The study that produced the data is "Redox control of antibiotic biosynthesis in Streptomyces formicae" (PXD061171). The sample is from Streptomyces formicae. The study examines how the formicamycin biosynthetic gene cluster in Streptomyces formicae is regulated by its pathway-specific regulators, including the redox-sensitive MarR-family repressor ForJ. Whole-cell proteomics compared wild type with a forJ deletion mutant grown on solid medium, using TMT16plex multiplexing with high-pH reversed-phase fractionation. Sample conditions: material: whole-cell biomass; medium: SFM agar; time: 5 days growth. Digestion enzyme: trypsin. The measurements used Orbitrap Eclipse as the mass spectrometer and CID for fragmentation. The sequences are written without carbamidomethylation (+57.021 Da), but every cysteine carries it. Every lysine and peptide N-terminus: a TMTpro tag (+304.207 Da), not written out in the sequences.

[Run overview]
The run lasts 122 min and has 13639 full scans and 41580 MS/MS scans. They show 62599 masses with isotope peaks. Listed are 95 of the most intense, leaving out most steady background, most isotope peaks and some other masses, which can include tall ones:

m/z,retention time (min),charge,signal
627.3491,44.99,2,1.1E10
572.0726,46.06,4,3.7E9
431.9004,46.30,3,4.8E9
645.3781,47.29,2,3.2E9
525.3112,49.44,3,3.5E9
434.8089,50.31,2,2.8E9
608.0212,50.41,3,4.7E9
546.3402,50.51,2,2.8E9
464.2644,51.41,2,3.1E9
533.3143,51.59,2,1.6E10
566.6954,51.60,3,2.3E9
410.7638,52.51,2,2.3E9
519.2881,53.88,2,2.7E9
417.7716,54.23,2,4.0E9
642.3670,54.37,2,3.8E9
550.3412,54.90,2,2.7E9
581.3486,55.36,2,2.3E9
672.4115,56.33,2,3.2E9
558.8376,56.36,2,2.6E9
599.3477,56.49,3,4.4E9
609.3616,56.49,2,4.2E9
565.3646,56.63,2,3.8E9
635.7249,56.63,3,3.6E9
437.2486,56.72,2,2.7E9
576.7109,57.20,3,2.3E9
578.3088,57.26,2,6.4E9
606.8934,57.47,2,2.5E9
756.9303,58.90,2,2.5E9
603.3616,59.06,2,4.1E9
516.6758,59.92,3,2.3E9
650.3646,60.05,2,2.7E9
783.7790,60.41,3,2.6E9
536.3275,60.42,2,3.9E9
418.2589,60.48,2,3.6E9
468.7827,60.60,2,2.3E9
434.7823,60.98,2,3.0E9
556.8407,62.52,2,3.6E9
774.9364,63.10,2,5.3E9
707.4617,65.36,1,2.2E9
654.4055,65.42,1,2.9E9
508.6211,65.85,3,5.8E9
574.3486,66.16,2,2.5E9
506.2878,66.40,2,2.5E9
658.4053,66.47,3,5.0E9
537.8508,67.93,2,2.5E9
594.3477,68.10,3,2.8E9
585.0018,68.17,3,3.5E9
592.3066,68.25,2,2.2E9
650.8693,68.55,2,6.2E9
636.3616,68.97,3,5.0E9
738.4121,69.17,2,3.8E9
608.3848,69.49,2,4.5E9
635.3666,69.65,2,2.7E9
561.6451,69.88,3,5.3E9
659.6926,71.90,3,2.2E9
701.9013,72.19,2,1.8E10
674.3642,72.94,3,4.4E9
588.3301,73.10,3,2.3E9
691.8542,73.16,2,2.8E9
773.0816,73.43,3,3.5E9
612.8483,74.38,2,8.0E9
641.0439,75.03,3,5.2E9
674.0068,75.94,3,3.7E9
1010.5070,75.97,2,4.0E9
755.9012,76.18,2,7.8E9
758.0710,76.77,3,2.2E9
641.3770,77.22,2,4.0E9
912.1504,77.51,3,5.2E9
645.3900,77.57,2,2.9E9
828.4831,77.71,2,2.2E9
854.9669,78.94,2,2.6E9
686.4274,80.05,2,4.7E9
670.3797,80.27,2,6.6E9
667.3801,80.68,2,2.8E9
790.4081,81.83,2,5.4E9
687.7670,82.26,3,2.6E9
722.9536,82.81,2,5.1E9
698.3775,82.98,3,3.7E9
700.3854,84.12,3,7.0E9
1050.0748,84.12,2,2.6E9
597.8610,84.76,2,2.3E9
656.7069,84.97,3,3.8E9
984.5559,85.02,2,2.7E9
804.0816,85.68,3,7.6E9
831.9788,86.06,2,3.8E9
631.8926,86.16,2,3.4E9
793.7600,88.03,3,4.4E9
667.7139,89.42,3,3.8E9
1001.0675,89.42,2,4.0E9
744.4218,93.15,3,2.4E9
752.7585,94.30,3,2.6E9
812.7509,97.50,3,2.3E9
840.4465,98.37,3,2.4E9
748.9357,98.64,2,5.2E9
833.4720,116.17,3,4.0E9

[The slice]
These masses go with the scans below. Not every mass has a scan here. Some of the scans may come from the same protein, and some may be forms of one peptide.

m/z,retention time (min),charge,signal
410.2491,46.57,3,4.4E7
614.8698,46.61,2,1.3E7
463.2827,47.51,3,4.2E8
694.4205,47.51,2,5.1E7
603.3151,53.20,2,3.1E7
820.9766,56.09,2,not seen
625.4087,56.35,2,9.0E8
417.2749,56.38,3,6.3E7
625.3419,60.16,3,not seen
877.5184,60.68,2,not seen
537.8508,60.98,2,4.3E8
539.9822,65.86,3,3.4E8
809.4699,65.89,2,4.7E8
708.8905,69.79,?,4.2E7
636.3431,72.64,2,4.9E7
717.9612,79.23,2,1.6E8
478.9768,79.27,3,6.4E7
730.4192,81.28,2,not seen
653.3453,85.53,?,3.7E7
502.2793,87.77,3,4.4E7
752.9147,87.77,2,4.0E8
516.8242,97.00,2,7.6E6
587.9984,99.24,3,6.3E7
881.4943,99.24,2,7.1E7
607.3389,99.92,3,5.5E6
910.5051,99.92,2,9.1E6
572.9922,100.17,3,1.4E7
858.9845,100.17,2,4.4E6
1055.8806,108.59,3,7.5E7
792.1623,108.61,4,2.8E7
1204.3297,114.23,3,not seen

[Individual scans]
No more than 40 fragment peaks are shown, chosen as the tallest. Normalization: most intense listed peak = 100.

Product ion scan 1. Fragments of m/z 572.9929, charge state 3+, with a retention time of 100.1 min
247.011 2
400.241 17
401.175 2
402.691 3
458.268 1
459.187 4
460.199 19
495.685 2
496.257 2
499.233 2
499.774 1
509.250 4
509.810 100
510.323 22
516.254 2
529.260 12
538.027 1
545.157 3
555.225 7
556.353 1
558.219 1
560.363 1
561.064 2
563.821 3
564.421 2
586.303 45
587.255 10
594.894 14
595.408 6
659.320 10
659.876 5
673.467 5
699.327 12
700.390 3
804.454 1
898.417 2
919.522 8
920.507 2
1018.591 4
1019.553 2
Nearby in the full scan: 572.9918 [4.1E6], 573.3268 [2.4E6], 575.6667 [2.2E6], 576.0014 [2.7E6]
Labelled peaks: y3 = 400.241; y4 = 529.260; b3 = 560.363; y5 = 586.303; b4 = 673.467; b6 = 919.522; b7 = 1018.591
Best candidate: IAALMDVLGEPQR, probability 99%

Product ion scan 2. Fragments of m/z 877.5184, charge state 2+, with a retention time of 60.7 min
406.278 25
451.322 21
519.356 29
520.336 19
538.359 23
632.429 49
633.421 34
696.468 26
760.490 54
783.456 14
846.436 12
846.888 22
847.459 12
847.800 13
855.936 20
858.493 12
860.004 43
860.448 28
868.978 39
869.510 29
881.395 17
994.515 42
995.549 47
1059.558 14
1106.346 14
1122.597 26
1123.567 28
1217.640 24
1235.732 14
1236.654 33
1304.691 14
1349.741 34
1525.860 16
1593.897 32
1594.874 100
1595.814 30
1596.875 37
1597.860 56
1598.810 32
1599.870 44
Labelled peaks: b1 = 406.278; y1 = 451.322; b2 = 519.356; y2-H2O = 520.336; y2 = 538.359; b3 = 632.429; b4 = 760.490; y5 = 783.456; prec-NH3++ = 868.978; y7 = 994.515; y8 = 1122.597; y9-H2O = 1217.640; y9 = 1235.732
Best candidate: TLLQNPSGTSK, probability 98%

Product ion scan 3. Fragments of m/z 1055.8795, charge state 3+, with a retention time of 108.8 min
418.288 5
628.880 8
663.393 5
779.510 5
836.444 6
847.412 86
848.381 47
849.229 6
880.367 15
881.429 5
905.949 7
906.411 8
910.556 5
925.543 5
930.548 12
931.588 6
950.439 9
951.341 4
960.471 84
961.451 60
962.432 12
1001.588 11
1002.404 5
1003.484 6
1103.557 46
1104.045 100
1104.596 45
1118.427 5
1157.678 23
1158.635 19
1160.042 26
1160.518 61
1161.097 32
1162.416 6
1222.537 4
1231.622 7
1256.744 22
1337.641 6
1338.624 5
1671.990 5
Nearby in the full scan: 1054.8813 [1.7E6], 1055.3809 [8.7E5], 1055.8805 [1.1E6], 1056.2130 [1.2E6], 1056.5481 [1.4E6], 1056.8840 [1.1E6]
Labelled peaks: b1 = 418.288; b7 = 930.548; y8 = 960.471; b8 = 1001.588; b10 = 1157.678; b11 = 1256.744; y11 = 1337.641; y11 isotope = 1338.624
Best candidate: IAAADALAGVVGDELSADYVIPSPFDER, probability 90%

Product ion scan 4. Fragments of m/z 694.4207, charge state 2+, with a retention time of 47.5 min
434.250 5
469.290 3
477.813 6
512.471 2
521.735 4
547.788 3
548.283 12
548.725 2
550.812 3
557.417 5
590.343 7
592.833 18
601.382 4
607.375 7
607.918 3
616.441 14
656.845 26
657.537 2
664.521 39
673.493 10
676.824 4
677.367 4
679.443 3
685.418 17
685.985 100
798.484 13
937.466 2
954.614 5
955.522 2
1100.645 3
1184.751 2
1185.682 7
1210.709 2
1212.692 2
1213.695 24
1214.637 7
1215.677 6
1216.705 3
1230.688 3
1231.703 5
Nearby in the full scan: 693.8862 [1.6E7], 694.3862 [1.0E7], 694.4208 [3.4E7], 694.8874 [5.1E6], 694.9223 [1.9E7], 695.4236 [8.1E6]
Labelled peaks: b1 = 434.250; y8-NH3++ = 469.290; y8++ = 477.813; b7++ = 550.812; b2 = 590.343; b8++ = 607.375; prec-H2O++ = 685.418; y7 = 798.484; y8 = 954.614; b7 = 1100.645; b8 = 1213.695
Best candidate: ERPVQSVLR, probability 98%

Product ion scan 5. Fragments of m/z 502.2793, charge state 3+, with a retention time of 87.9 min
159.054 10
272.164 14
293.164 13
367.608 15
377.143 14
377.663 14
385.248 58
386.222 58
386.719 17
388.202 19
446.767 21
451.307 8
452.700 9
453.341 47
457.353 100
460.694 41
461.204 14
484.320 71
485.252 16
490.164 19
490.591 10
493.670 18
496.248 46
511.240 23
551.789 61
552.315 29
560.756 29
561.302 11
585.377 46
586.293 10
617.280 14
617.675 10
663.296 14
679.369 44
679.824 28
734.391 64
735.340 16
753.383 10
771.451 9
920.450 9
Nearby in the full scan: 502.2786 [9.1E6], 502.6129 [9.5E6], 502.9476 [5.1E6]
Labelled peaks: y2 = 272.164; y3 = 385.248; y6++ = 386.222; y6++ isotope = 386.719; y4 = 484.320; y5 = 585.377; b4 = 734.391; y6 = 771.451; b5 = 920.450
Best candidate: WDGAWTVIPR, probability 99%

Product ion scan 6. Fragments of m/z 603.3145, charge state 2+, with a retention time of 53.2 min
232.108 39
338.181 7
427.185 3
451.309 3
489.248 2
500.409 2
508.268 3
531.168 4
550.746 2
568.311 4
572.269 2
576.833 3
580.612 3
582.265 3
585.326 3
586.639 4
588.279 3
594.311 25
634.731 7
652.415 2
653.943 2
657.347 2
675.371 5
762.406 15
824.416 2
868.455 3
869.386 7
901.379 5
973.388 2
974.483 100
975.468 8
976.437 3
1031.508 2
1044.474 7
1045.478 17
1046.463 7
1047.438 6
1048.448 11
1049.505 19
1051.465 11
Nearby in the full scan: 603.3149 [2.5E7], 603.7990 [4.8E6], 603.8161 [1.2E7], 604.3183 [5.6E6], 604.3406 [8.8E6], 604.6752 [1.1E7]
Labelled peaks: y4-NH3 = 427.185; prec-H2O++ = 594.311; b3-H2O = 657.347; b3 = 675.371; b4 = 762.406; b6 = 974.483; b7 = 1031.508
Best candidate: PSWSPDGR, probability 98%

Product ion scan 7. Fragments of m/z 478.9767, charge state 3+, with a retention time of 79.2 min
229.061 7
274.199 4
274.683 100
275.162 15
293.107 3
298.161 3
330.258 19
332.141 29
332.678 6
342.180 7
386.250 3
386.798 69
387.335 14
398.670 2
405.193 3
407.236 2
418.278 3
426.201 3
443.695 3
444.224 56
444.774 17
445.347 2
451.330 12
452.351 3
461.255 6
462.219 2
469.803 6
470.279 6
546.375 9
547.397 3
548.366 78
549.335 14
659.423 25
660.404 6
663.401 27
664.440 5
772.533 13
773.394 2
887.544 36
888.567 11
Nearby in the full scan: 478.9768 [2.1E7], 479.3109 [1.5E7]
Labelled peaks: y2++ = 274.683; y1 = 451.330; b2 = 546.375; y2 = 548.366; b3 = 659.423; y3 = 663.401; b4 = 772.533; b5 = 887.544
Best candidate: IQLLDPK, probability 99%

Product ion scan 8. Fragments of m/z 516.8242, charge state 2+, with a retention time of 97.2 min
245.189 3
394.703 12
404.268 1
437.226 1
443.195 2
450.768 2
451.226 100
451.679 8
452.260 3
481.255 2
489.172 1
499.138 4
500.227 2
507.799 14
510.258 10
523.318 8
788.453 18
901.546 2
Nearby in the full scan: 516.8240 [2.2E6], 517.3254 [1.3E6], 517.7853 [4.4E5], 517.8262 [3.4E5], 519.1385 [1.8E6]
Labelled peaks: y2 = 245.189; prec-H2O++ = 507.799; b2 = 523.318; b5 = 788.453; b6 = 901.546
Best candidate: FAPPALL, probability 95%

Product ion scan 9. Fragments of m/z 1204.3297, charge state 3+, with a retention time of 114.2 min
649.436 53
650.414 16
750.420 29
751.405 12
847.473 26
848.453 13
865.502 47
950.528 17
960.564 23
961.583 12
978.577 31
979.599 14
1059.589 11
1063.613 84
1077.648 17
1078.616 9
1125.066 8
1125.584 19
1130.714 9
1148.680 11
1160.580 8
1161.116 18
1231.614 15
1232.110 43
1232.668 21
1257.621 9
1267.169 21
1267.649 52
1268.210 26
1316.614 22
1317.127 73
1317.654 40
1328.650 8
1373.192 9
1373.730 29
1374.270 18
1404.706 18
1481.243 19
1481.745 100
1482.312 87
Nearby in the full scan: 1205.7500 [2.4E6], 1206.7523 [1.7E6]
Labelled peaks: y3 = 649.436; b5 = 750.420; y5-H2O = 847.473; y5-NH3 = 848.453; y5 = 865.502; b7 = 950.528; y6-H2O = 960.564; y6-NH3 = 961.583; y6 = 978.577; b8 = 1063.613; y7 = 1077.648; y8-H2O = 1130.714; y8 = 1148.680; b10-H2O = 1257.621; b11 = 1404.706
Best candidate: SLSSAAELPDEPSVVSYLVAAAAVLDTPTK as its M+1 isotope, probability 90%

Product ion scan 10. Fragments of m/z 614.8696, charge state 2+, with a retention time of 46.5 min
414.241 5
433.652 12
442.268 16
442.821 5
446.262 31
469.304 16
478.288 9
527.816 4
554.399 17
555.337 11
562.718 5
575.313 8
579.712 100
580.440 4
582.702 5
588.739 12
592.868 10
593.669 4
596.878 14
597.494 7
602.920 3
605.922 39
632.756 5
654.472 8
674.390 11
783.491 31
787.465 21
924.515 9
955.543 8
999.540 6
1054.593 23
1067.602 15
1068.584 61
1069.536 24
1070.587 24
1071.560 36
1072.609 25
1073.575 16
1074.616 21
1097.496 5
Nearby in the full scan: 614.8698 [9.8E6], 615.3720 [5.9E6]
Labelled peaks: b1 = 442.268; y4 = 446.262; b6++ = 478.288; b7++ = 527.816; b2 = 555.337; y5 = 575.313; y6 = 674.390; b4 = 783.491; y7 = 787.465; b6 = 955.543; b7 = 1054.593
Best candidate: HLVETAVR, probability 99%

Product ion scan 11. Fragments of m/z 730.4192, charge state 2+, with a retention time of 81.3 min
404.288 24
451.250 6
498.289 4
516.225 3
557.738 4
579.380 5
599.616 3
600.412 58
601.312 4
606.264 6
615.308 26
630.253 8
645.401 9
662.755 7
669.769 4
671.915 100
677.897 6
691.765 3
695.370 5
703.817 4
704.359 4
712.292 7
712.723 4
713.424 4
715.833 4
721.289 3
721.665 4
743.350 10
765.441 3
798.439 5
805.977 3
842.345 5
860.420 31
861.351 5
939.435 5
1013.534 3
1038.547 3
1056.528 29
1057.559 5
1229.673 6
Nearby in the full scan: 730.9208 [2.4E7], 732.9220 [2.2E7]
Labelled peaks: b1 = 404.288; b3 = 600.412; y9 = 860.420; y11-H2O = 1038.547; y11 = 1056.528; b10 = 1229.673
Best candidate: VPVPTGSATDLV, probability 65%

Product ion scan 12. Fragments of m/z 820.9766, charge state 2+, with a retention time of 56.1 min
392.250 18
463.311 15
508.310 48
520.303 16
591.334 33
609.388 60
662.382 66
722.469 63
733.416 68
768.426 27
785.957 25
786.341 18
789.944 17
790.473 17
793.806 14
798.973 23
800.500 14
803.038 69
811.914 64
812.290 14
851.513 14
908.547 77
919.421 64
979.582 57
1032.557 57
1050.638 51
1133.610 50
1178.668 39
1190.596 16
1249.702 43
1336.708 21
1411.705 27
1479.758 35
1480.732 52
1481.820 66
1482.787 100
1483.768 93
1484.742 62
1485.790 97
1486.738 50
Labelled peaks: b1 = 392.250; b3 = 520.303; b4 = 591.334; y3 = 609.388; b5 = 662.382; y4 = 722.469; b6 = 733.416; y5 = 851.513; y6 = 908.547; y7 = 979.582; b9 = 1032.557; y8 = 1050.638; b10 = 1133.610; y10 = 1178.668; y11 = 1249.702
Best candidate: SAGAAAGELTGK, probability 99%

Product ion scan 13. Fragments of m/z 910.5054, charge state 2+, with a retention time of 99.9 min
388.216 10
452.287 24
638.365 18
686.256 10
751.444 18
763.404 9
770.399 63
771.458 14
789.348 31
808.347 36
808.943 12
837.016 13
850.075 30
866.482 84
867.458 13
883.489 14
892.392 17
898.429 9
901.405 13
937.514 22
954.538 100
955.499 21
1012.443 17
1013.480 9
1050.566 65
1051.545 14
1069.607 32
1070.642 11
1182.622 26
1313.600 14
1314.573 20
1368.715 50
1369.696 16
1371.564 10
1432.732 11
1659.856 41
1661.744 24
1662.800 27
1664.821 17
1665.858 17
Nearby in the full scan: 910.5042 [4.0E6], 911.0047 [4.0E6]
Labelled peaks: y4 = 388.216; b1 = 452.287; b2 = 638.365; b3 = 751.444; y8 = 770.399; b4 = 866.482; y9 = 883.489; b5 = 937.514; y10 = 954.538; b6 = 1050.566; y11-H2O = 1051.545; y12 = 1182.622; y13 = 1368.715; y13 isotope = 1369.696; b10 = 1432.732
Best candidate: FWLDALPVGEGVGR, probability 99%

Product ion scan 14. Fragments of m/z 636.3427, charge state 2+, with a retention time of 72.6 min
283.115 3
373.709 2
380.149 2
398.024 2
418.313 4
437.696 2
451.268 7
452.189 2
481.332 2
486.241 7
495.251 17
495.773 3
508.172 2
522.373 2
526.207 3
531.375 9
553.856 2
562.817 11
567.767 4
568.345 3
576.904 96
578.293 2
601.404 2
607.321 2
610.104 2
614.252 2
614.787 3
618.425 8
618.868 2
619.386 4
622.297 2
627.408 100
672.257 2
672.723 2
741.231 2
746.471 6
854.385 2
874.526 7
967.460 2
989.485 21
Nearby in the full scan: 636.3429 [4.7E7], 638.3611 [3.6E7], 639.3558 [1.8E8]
Labelled peaks: y3-H2O = 380.149; b1 = 418.313; y4 = 526.207; b2 = 531.375; b3 = 618.425; b5 = 746.471; y8 = 854.385; b6 = 874.526
Best candidate: LLSGAQDYT, probability 90%

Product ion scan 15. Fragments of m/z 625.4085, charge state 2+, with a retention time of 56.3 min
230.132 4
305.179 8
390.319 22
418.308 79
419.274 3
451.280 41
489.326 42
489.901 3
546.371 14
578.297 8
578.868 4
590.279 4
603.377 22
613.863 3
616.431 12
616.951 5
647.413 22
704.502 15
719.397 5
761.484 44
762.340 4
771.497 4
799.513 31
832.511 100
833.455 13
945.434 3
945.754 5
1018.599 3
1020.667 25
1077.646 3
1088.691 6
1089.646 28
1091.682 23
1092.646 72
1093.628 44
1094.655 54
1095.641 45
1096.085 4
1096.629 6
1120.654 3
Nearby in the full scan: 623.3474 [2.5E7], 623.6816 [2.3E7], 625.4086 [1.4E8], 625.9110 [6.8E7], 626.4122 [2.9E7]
Labelled peaks: a1 = 390.319; b1 = 418.308; b2 = 489.326; b3 = 546.371; b4 = 603.377; y5 = 761.484; a6 = 771.497; b6 = 799.513; y6 = 832.511
Best candidate: IAGGPVK, probability 99%

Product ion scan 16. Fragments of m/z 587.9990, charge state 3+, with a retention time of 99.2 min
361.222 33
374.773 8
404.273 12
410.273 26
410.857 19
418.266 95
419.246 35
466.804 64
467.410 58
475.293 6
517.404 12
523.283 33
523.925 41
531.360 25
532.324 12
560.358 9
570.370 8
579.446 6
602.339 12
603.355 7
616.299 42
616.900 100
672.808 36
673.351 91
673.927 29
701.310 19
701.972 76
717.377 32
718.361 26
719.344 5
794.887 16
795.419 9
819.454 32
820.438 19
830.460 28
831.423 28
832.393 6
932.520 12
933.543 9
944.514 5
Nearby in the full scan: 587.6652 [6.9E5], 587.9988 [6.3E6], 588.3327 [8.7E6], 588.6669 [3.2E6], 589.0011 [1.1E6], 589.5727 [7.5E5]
Labelled peaks: b1 = 404.273; y5 = 602.339; y6 = 717.377; b5 = 819.454; y7 = 830.460; b6 = 932.520
Best candidate: VTQDAILDALGWR, probability 90%

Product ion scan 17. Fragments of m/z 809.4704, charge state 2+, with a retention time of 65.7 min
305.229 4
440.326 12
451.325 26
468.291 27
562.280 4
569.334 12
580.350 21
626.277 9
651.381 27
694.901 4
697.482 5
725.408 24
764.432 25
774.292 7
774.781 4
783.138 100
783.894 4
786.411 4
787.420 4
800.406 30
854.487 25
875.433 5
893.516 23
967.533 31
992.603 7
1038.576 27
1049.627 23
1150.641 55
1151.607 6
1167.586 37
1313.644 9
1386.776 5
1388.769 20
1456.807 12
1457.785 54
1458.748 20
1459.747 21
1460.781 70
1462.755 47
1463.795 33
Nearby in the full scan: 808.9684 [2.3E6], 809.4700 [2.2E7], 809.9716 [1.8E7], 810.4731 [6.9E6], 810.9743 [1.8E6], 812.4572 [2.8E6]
Labelled peaks: y1 = 451.325; b1 = 468.291; b2 = 569.334; y2 = 580.350; y3 = 651.381; b4 = 725.408; b5 = 854.487; y5 = 893.516; b6 = 967.533; y6 = 992.603; b7 = 1038.576; y7 = 1049.627; y8 = 1150.641; b8 = 1167.586
Best candidate: YTGVELAEK, probability 99%

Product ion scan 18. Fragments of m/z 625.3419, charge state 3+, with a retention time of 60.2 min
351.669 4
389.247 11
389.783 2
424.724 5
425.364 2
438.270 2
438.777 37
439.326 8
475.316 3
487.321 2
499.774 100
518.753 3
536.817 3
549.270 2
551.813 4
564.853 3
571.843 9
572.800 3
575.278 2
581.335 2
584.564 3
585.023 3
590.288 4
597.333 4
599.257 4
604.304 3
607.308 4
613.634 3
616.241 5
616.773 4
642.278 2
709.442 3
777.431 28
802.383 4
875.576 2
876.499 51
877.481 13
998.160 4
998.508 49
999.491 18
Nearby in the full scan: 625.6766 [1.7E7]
Labelled peaks: b2 = 475.316; y9++ = 499.774; y10++ = 549.270; b6 = 777.431; y7 = 802.383; b7 = 876.499; y9 = 998.508
Best candidate: AVTSGGVPVCPVAEAR, probability 90%

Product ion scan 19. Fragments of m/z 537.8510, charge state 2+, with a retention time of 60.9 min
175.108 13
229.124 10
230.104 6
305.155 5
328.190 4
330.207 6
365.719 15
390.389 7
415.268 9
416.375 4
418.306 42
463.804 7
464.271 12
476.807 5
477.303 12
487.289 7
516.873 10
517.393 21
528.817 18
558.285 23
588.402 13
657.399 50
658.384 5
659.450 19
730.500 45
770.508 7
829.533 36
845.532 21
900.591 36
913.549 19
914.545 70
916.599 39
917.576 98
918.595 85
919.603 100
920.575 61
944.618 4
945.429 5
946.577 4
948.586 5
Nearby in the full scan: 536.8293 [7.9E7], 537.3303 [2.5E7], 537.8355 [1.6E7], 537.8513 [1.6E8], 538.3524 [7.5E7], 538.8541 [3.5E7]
Labelled peaks: y2-NH3 = 229.124; y3-NH3 = 328.190; b1 = 418.306; y5 = 487.289; b3 = 588.402; y7 = 657.399; b4 = 659.450; b5 = 730.500; b6 = 829.533; b7 = 900.591
Best candidate: LVAAAVAR, probability 80% / IVAAAVAR, probability 15%
The sequence fits with Ile and with Leu.

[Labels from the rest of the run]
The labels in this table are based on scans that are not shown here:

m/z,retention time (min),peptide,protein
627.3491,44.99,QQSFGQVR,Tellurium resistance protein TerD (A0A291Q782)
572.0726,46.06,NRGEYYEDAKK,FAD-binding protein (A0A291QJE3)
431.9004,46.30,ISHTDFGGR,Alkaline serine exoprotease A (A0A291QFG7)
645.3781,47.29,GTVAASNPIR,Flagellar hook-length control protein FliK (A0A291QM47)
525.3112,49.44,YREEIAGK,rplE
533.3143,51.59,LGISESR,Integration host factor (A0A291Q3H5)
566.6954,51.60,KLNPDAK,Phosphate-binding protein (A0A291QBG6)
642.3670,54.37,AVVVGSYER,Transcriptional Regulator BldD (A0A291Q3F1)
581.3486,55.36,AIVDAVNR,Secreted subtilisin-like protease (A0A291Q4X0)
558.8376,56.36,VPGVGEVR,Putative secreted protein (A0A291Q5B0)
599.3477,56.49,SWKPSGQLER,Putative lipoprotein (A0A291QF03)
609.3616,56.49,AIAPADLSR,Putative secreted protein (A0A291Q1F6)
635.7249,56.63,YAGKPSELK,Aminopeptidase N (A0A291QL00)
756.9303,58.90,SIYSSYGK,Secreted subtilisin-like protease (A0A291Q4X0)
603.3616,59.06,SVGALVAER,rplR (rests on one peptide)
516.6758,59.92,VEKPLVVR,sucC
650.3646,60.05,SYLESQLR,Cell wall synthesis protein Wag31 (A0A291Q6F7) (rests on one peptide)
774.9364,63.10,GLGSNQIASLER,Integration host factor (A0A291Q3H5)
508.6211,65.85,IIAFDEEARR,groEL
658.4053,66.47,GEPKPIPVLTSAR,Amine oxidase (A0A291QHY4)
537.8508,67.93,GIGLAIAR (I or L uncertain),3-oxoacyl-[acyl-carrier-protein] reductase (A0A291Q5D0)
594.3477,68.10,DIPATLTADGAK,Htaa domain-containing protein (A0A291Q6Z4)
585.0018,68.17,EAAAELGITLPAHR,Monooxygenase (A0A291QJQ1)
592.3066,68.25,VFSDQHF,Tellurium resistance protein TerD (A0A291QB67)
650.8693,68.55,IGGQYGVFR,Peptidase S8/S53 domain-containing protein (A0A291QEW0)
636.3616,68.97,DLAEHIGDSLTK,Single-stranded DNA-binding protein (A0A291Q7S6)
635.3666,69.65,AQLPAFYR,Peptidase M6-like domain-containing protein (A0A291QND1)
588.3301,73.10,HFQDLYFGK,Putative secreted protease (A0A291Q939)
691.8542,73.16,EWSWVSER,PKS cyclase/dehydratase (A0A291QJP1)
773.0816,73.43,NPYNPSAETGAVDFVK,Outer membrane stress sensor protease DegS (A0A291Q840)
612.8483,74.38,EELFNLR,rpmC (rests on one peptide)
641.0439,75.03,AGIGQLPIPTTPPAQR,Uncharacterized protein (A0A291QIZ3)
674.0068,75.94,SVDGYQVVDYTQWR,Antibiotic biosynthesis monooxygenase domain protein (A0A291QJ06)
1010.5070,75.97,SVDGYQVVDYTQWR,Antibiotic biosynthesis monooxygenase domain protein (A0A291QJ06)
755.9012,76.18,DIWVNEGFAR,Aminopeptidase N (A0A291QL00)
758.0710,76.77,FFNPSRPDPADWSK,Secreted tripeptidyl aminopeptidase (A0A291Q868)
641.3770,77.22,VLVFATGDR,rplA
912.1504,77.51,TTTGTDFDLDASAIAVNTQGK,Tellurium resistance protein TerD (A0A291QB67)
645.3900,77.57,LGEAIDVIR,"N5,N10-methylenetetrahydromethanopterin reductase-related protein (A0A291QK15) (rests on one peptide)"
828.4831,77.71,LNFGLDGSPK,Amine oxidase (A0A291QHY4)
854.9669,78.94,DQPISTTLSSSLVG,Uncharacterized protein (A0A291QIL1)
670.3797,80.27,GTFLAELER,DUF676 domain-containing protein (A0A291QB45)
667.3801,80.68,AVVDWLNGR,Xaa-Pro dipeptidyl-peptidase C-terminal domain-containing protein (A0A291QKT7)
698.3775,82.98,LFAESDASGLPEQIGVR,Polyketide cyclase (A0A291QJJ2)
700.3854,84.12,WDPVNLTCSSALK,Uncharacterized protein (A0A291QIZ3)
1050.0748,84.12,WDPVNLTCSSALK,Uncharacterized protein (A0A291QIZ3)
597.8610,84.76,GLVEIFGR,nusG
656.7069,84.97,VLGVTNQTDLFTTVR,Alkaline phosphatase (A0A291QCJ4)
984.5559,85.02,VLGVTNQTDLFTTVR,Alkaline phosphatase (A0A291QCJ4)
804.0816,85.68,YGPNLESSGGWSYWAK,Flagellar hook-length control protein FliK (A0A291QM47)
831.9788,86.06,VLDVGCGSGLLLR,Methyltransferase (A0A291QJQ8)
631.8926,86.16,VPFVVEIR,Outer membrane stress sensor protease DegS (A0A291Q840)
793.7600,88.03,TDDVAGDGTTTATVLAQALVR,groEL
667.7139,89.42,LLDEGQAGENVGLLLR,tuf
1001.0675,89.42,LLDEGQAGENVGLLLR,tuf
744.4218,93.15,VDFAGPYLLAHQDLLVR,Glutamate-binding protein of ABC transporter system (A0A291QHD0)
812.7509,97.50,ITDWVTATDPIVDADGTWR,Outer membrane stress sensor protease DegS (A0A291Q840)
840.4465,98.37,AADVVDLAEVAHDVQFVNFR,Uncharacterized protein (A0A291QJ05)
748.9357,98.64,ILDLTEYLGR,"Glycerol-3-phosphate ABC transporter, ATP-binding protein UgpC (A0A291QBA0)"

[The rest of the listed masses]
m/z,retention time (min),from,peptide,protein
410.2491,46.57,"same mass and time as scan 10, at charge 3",HLVETAVR,glnD
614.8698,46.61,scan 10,HLVETAVR,glnD
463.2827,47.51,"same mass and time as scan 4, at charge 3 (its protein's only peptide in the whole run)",ERPVQSVLR,Hydride transferase 1 (A0A291Q409) (rests on one peptide)
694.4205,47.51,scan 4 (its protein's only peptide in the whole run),ERPVQSVLR,Hydride transferase 1 (A0A291Q409) (rests on one peptide)
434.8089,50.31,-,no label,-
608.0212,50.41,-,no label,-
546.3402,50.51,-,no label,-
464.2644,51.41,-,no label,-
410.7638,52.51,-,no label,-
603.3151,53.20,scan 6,PSWSPDGR,TolB protein (A0A291Q171)
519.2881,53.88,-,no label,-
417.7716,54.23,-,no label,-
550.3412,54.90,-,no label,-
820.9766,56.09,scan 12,SAGAAAGELTGK,Peptidase S8/S53 domain-containing protein (A0A291QEW0)
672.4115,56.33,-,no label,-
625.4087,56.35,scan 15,IAGGPVK,Peptidase S8/S53 domain-containing protein (A0A291QEW0)
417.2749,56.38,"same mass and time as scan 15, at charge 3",IAGGPVK,Peptidase S8/S53 domain-containing protein (A0A291QEW0)
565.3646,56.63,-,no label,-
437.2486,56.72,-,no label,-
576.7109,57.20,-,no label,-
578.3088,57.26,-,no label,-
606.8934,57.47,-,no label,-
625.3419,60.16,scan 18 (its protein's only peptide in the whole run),AVTSGGVPVCPVAEAR,Putative oxidoreductase (A0A291QJU1) (rests on one peptide)
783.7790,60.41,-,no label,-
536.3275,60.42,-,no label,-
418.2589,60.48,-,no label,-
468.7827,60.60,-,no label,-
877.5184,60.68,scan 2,TLLQNPSGTSK,Pyrrolo-quinoline quinone repeat domain-containing protein (A0A291QA89)
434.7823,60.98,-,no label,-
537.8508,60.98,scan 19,LVAAAVAR (I or L uncertain),Serine-protein kinase RsbW (A0A291QCE6)
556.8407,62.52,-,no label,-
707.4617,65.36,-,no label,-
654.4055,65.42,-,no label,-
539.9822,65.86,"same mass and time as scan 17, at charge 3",YTGVELAEK,D-3-phosphoglycerate dehydrogenase (A0A291QGG2)
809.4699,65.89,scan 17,YTGVELAEK,D-3-phosphoglycerate dehydrogenase (A0A291QGG2)
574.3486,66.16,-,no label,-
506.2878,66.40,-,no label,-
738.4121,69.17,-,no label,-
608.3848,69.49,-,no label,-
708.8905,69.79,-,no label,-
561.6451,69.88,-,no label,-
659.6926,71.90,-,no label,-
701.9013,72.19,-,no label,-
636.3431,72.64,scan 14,LLSGAQDYT,L-arabinose-binding periplasmic protein AraF (A0A291QHL6)
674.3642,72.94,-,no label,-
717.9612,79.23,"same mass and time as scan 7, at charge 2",IQLLDPK,Pyrrolo-quinoline quinone repeat domain-containing protein (A0A291QA52)
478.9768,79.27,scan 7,IQLLDPK,Pyrrolo-quinoline quinone repeat domain-containing protein (A0A291QA52)
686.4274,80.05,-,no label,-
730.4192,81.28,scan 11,VPVPTGSATDLV (uncertain),"NAD-dependent glyceraldehyde-3-phosphate dehydrogenase (A0A291Q5A1), if the peptide is right"
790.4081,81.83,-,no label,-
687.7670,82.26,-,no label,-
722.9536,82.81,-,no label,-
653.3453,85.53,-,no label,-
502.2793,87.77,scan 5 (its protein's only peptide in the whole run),WDGAWTVIPR,Uncharacterized protein (A0A291Q2T0) (rests on one peptide)
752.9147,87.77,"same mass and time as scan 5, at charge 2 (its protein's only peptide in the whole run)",WDGAWTVIPR,Uncharacterized protein (A0A291Q2T0) (rests on one peptide)
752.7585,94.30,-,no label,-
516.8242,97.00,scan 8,FAPPALL,Enoyl-CoA hydratase [isoleucine degradation] (A0A291QKS7)
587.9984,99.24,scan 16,VTQDAILDALGWR,Phosphoglycolate phosphatase protein (A0A291Q8Y1)
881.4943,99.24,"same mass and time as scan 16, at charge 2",VTQDAILDALGWR,Phosphoglycolate phosphatase protein (A0A291Q8Y1)
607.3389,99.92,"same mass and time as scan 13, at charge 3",FWLDALPVGEGVGR,Malonyl CoA-acyl carrier protein transacylase (A0A291QLK1)
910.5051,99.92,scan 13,FWLDALPVGEGVGR,Malonyl CoA-acyl carrier protein transacylase (A0A291QLK1)
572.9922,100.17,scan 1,IAALMDVLGEPQR,Dihydrofolate synthase/folylpolyglutamate synthase (A0A291Q898)
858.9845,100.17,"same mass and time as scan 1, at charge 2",IAALMDVLGEPQR,Dihydrofolate synthase/folylpolyglutamate synthase (A0A291Q898)
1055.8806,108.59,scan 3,IAAADALAGVVGDELSADYVIPSPFDER,NAD-dependent malic enzyme (A0A291QFD9)
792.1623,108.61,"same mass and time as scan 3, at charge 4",IAAADALAGVVGDELSADYVIPSPFDER,NAD-dependent malic enzyme (A0A291QFD9)
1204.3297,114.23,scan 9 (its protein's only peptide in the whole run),SLSSAAELPDEPSVVSYLVAAAAVLDTPTK as its M+1 isotope,"Uncharacterized protein, similar to the N-terminal domain of Lon protease (A0A291Q6E1) (rests on one peptide)"
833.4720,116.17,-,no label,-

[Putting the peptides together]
- Scans 12 and 15: 2 peptides of Peptidase S8/S53 domain-containing protein (KY5_5080, A0A291QEW0). These scans cover residues 39-50 and 788-794 of its 1115 residues.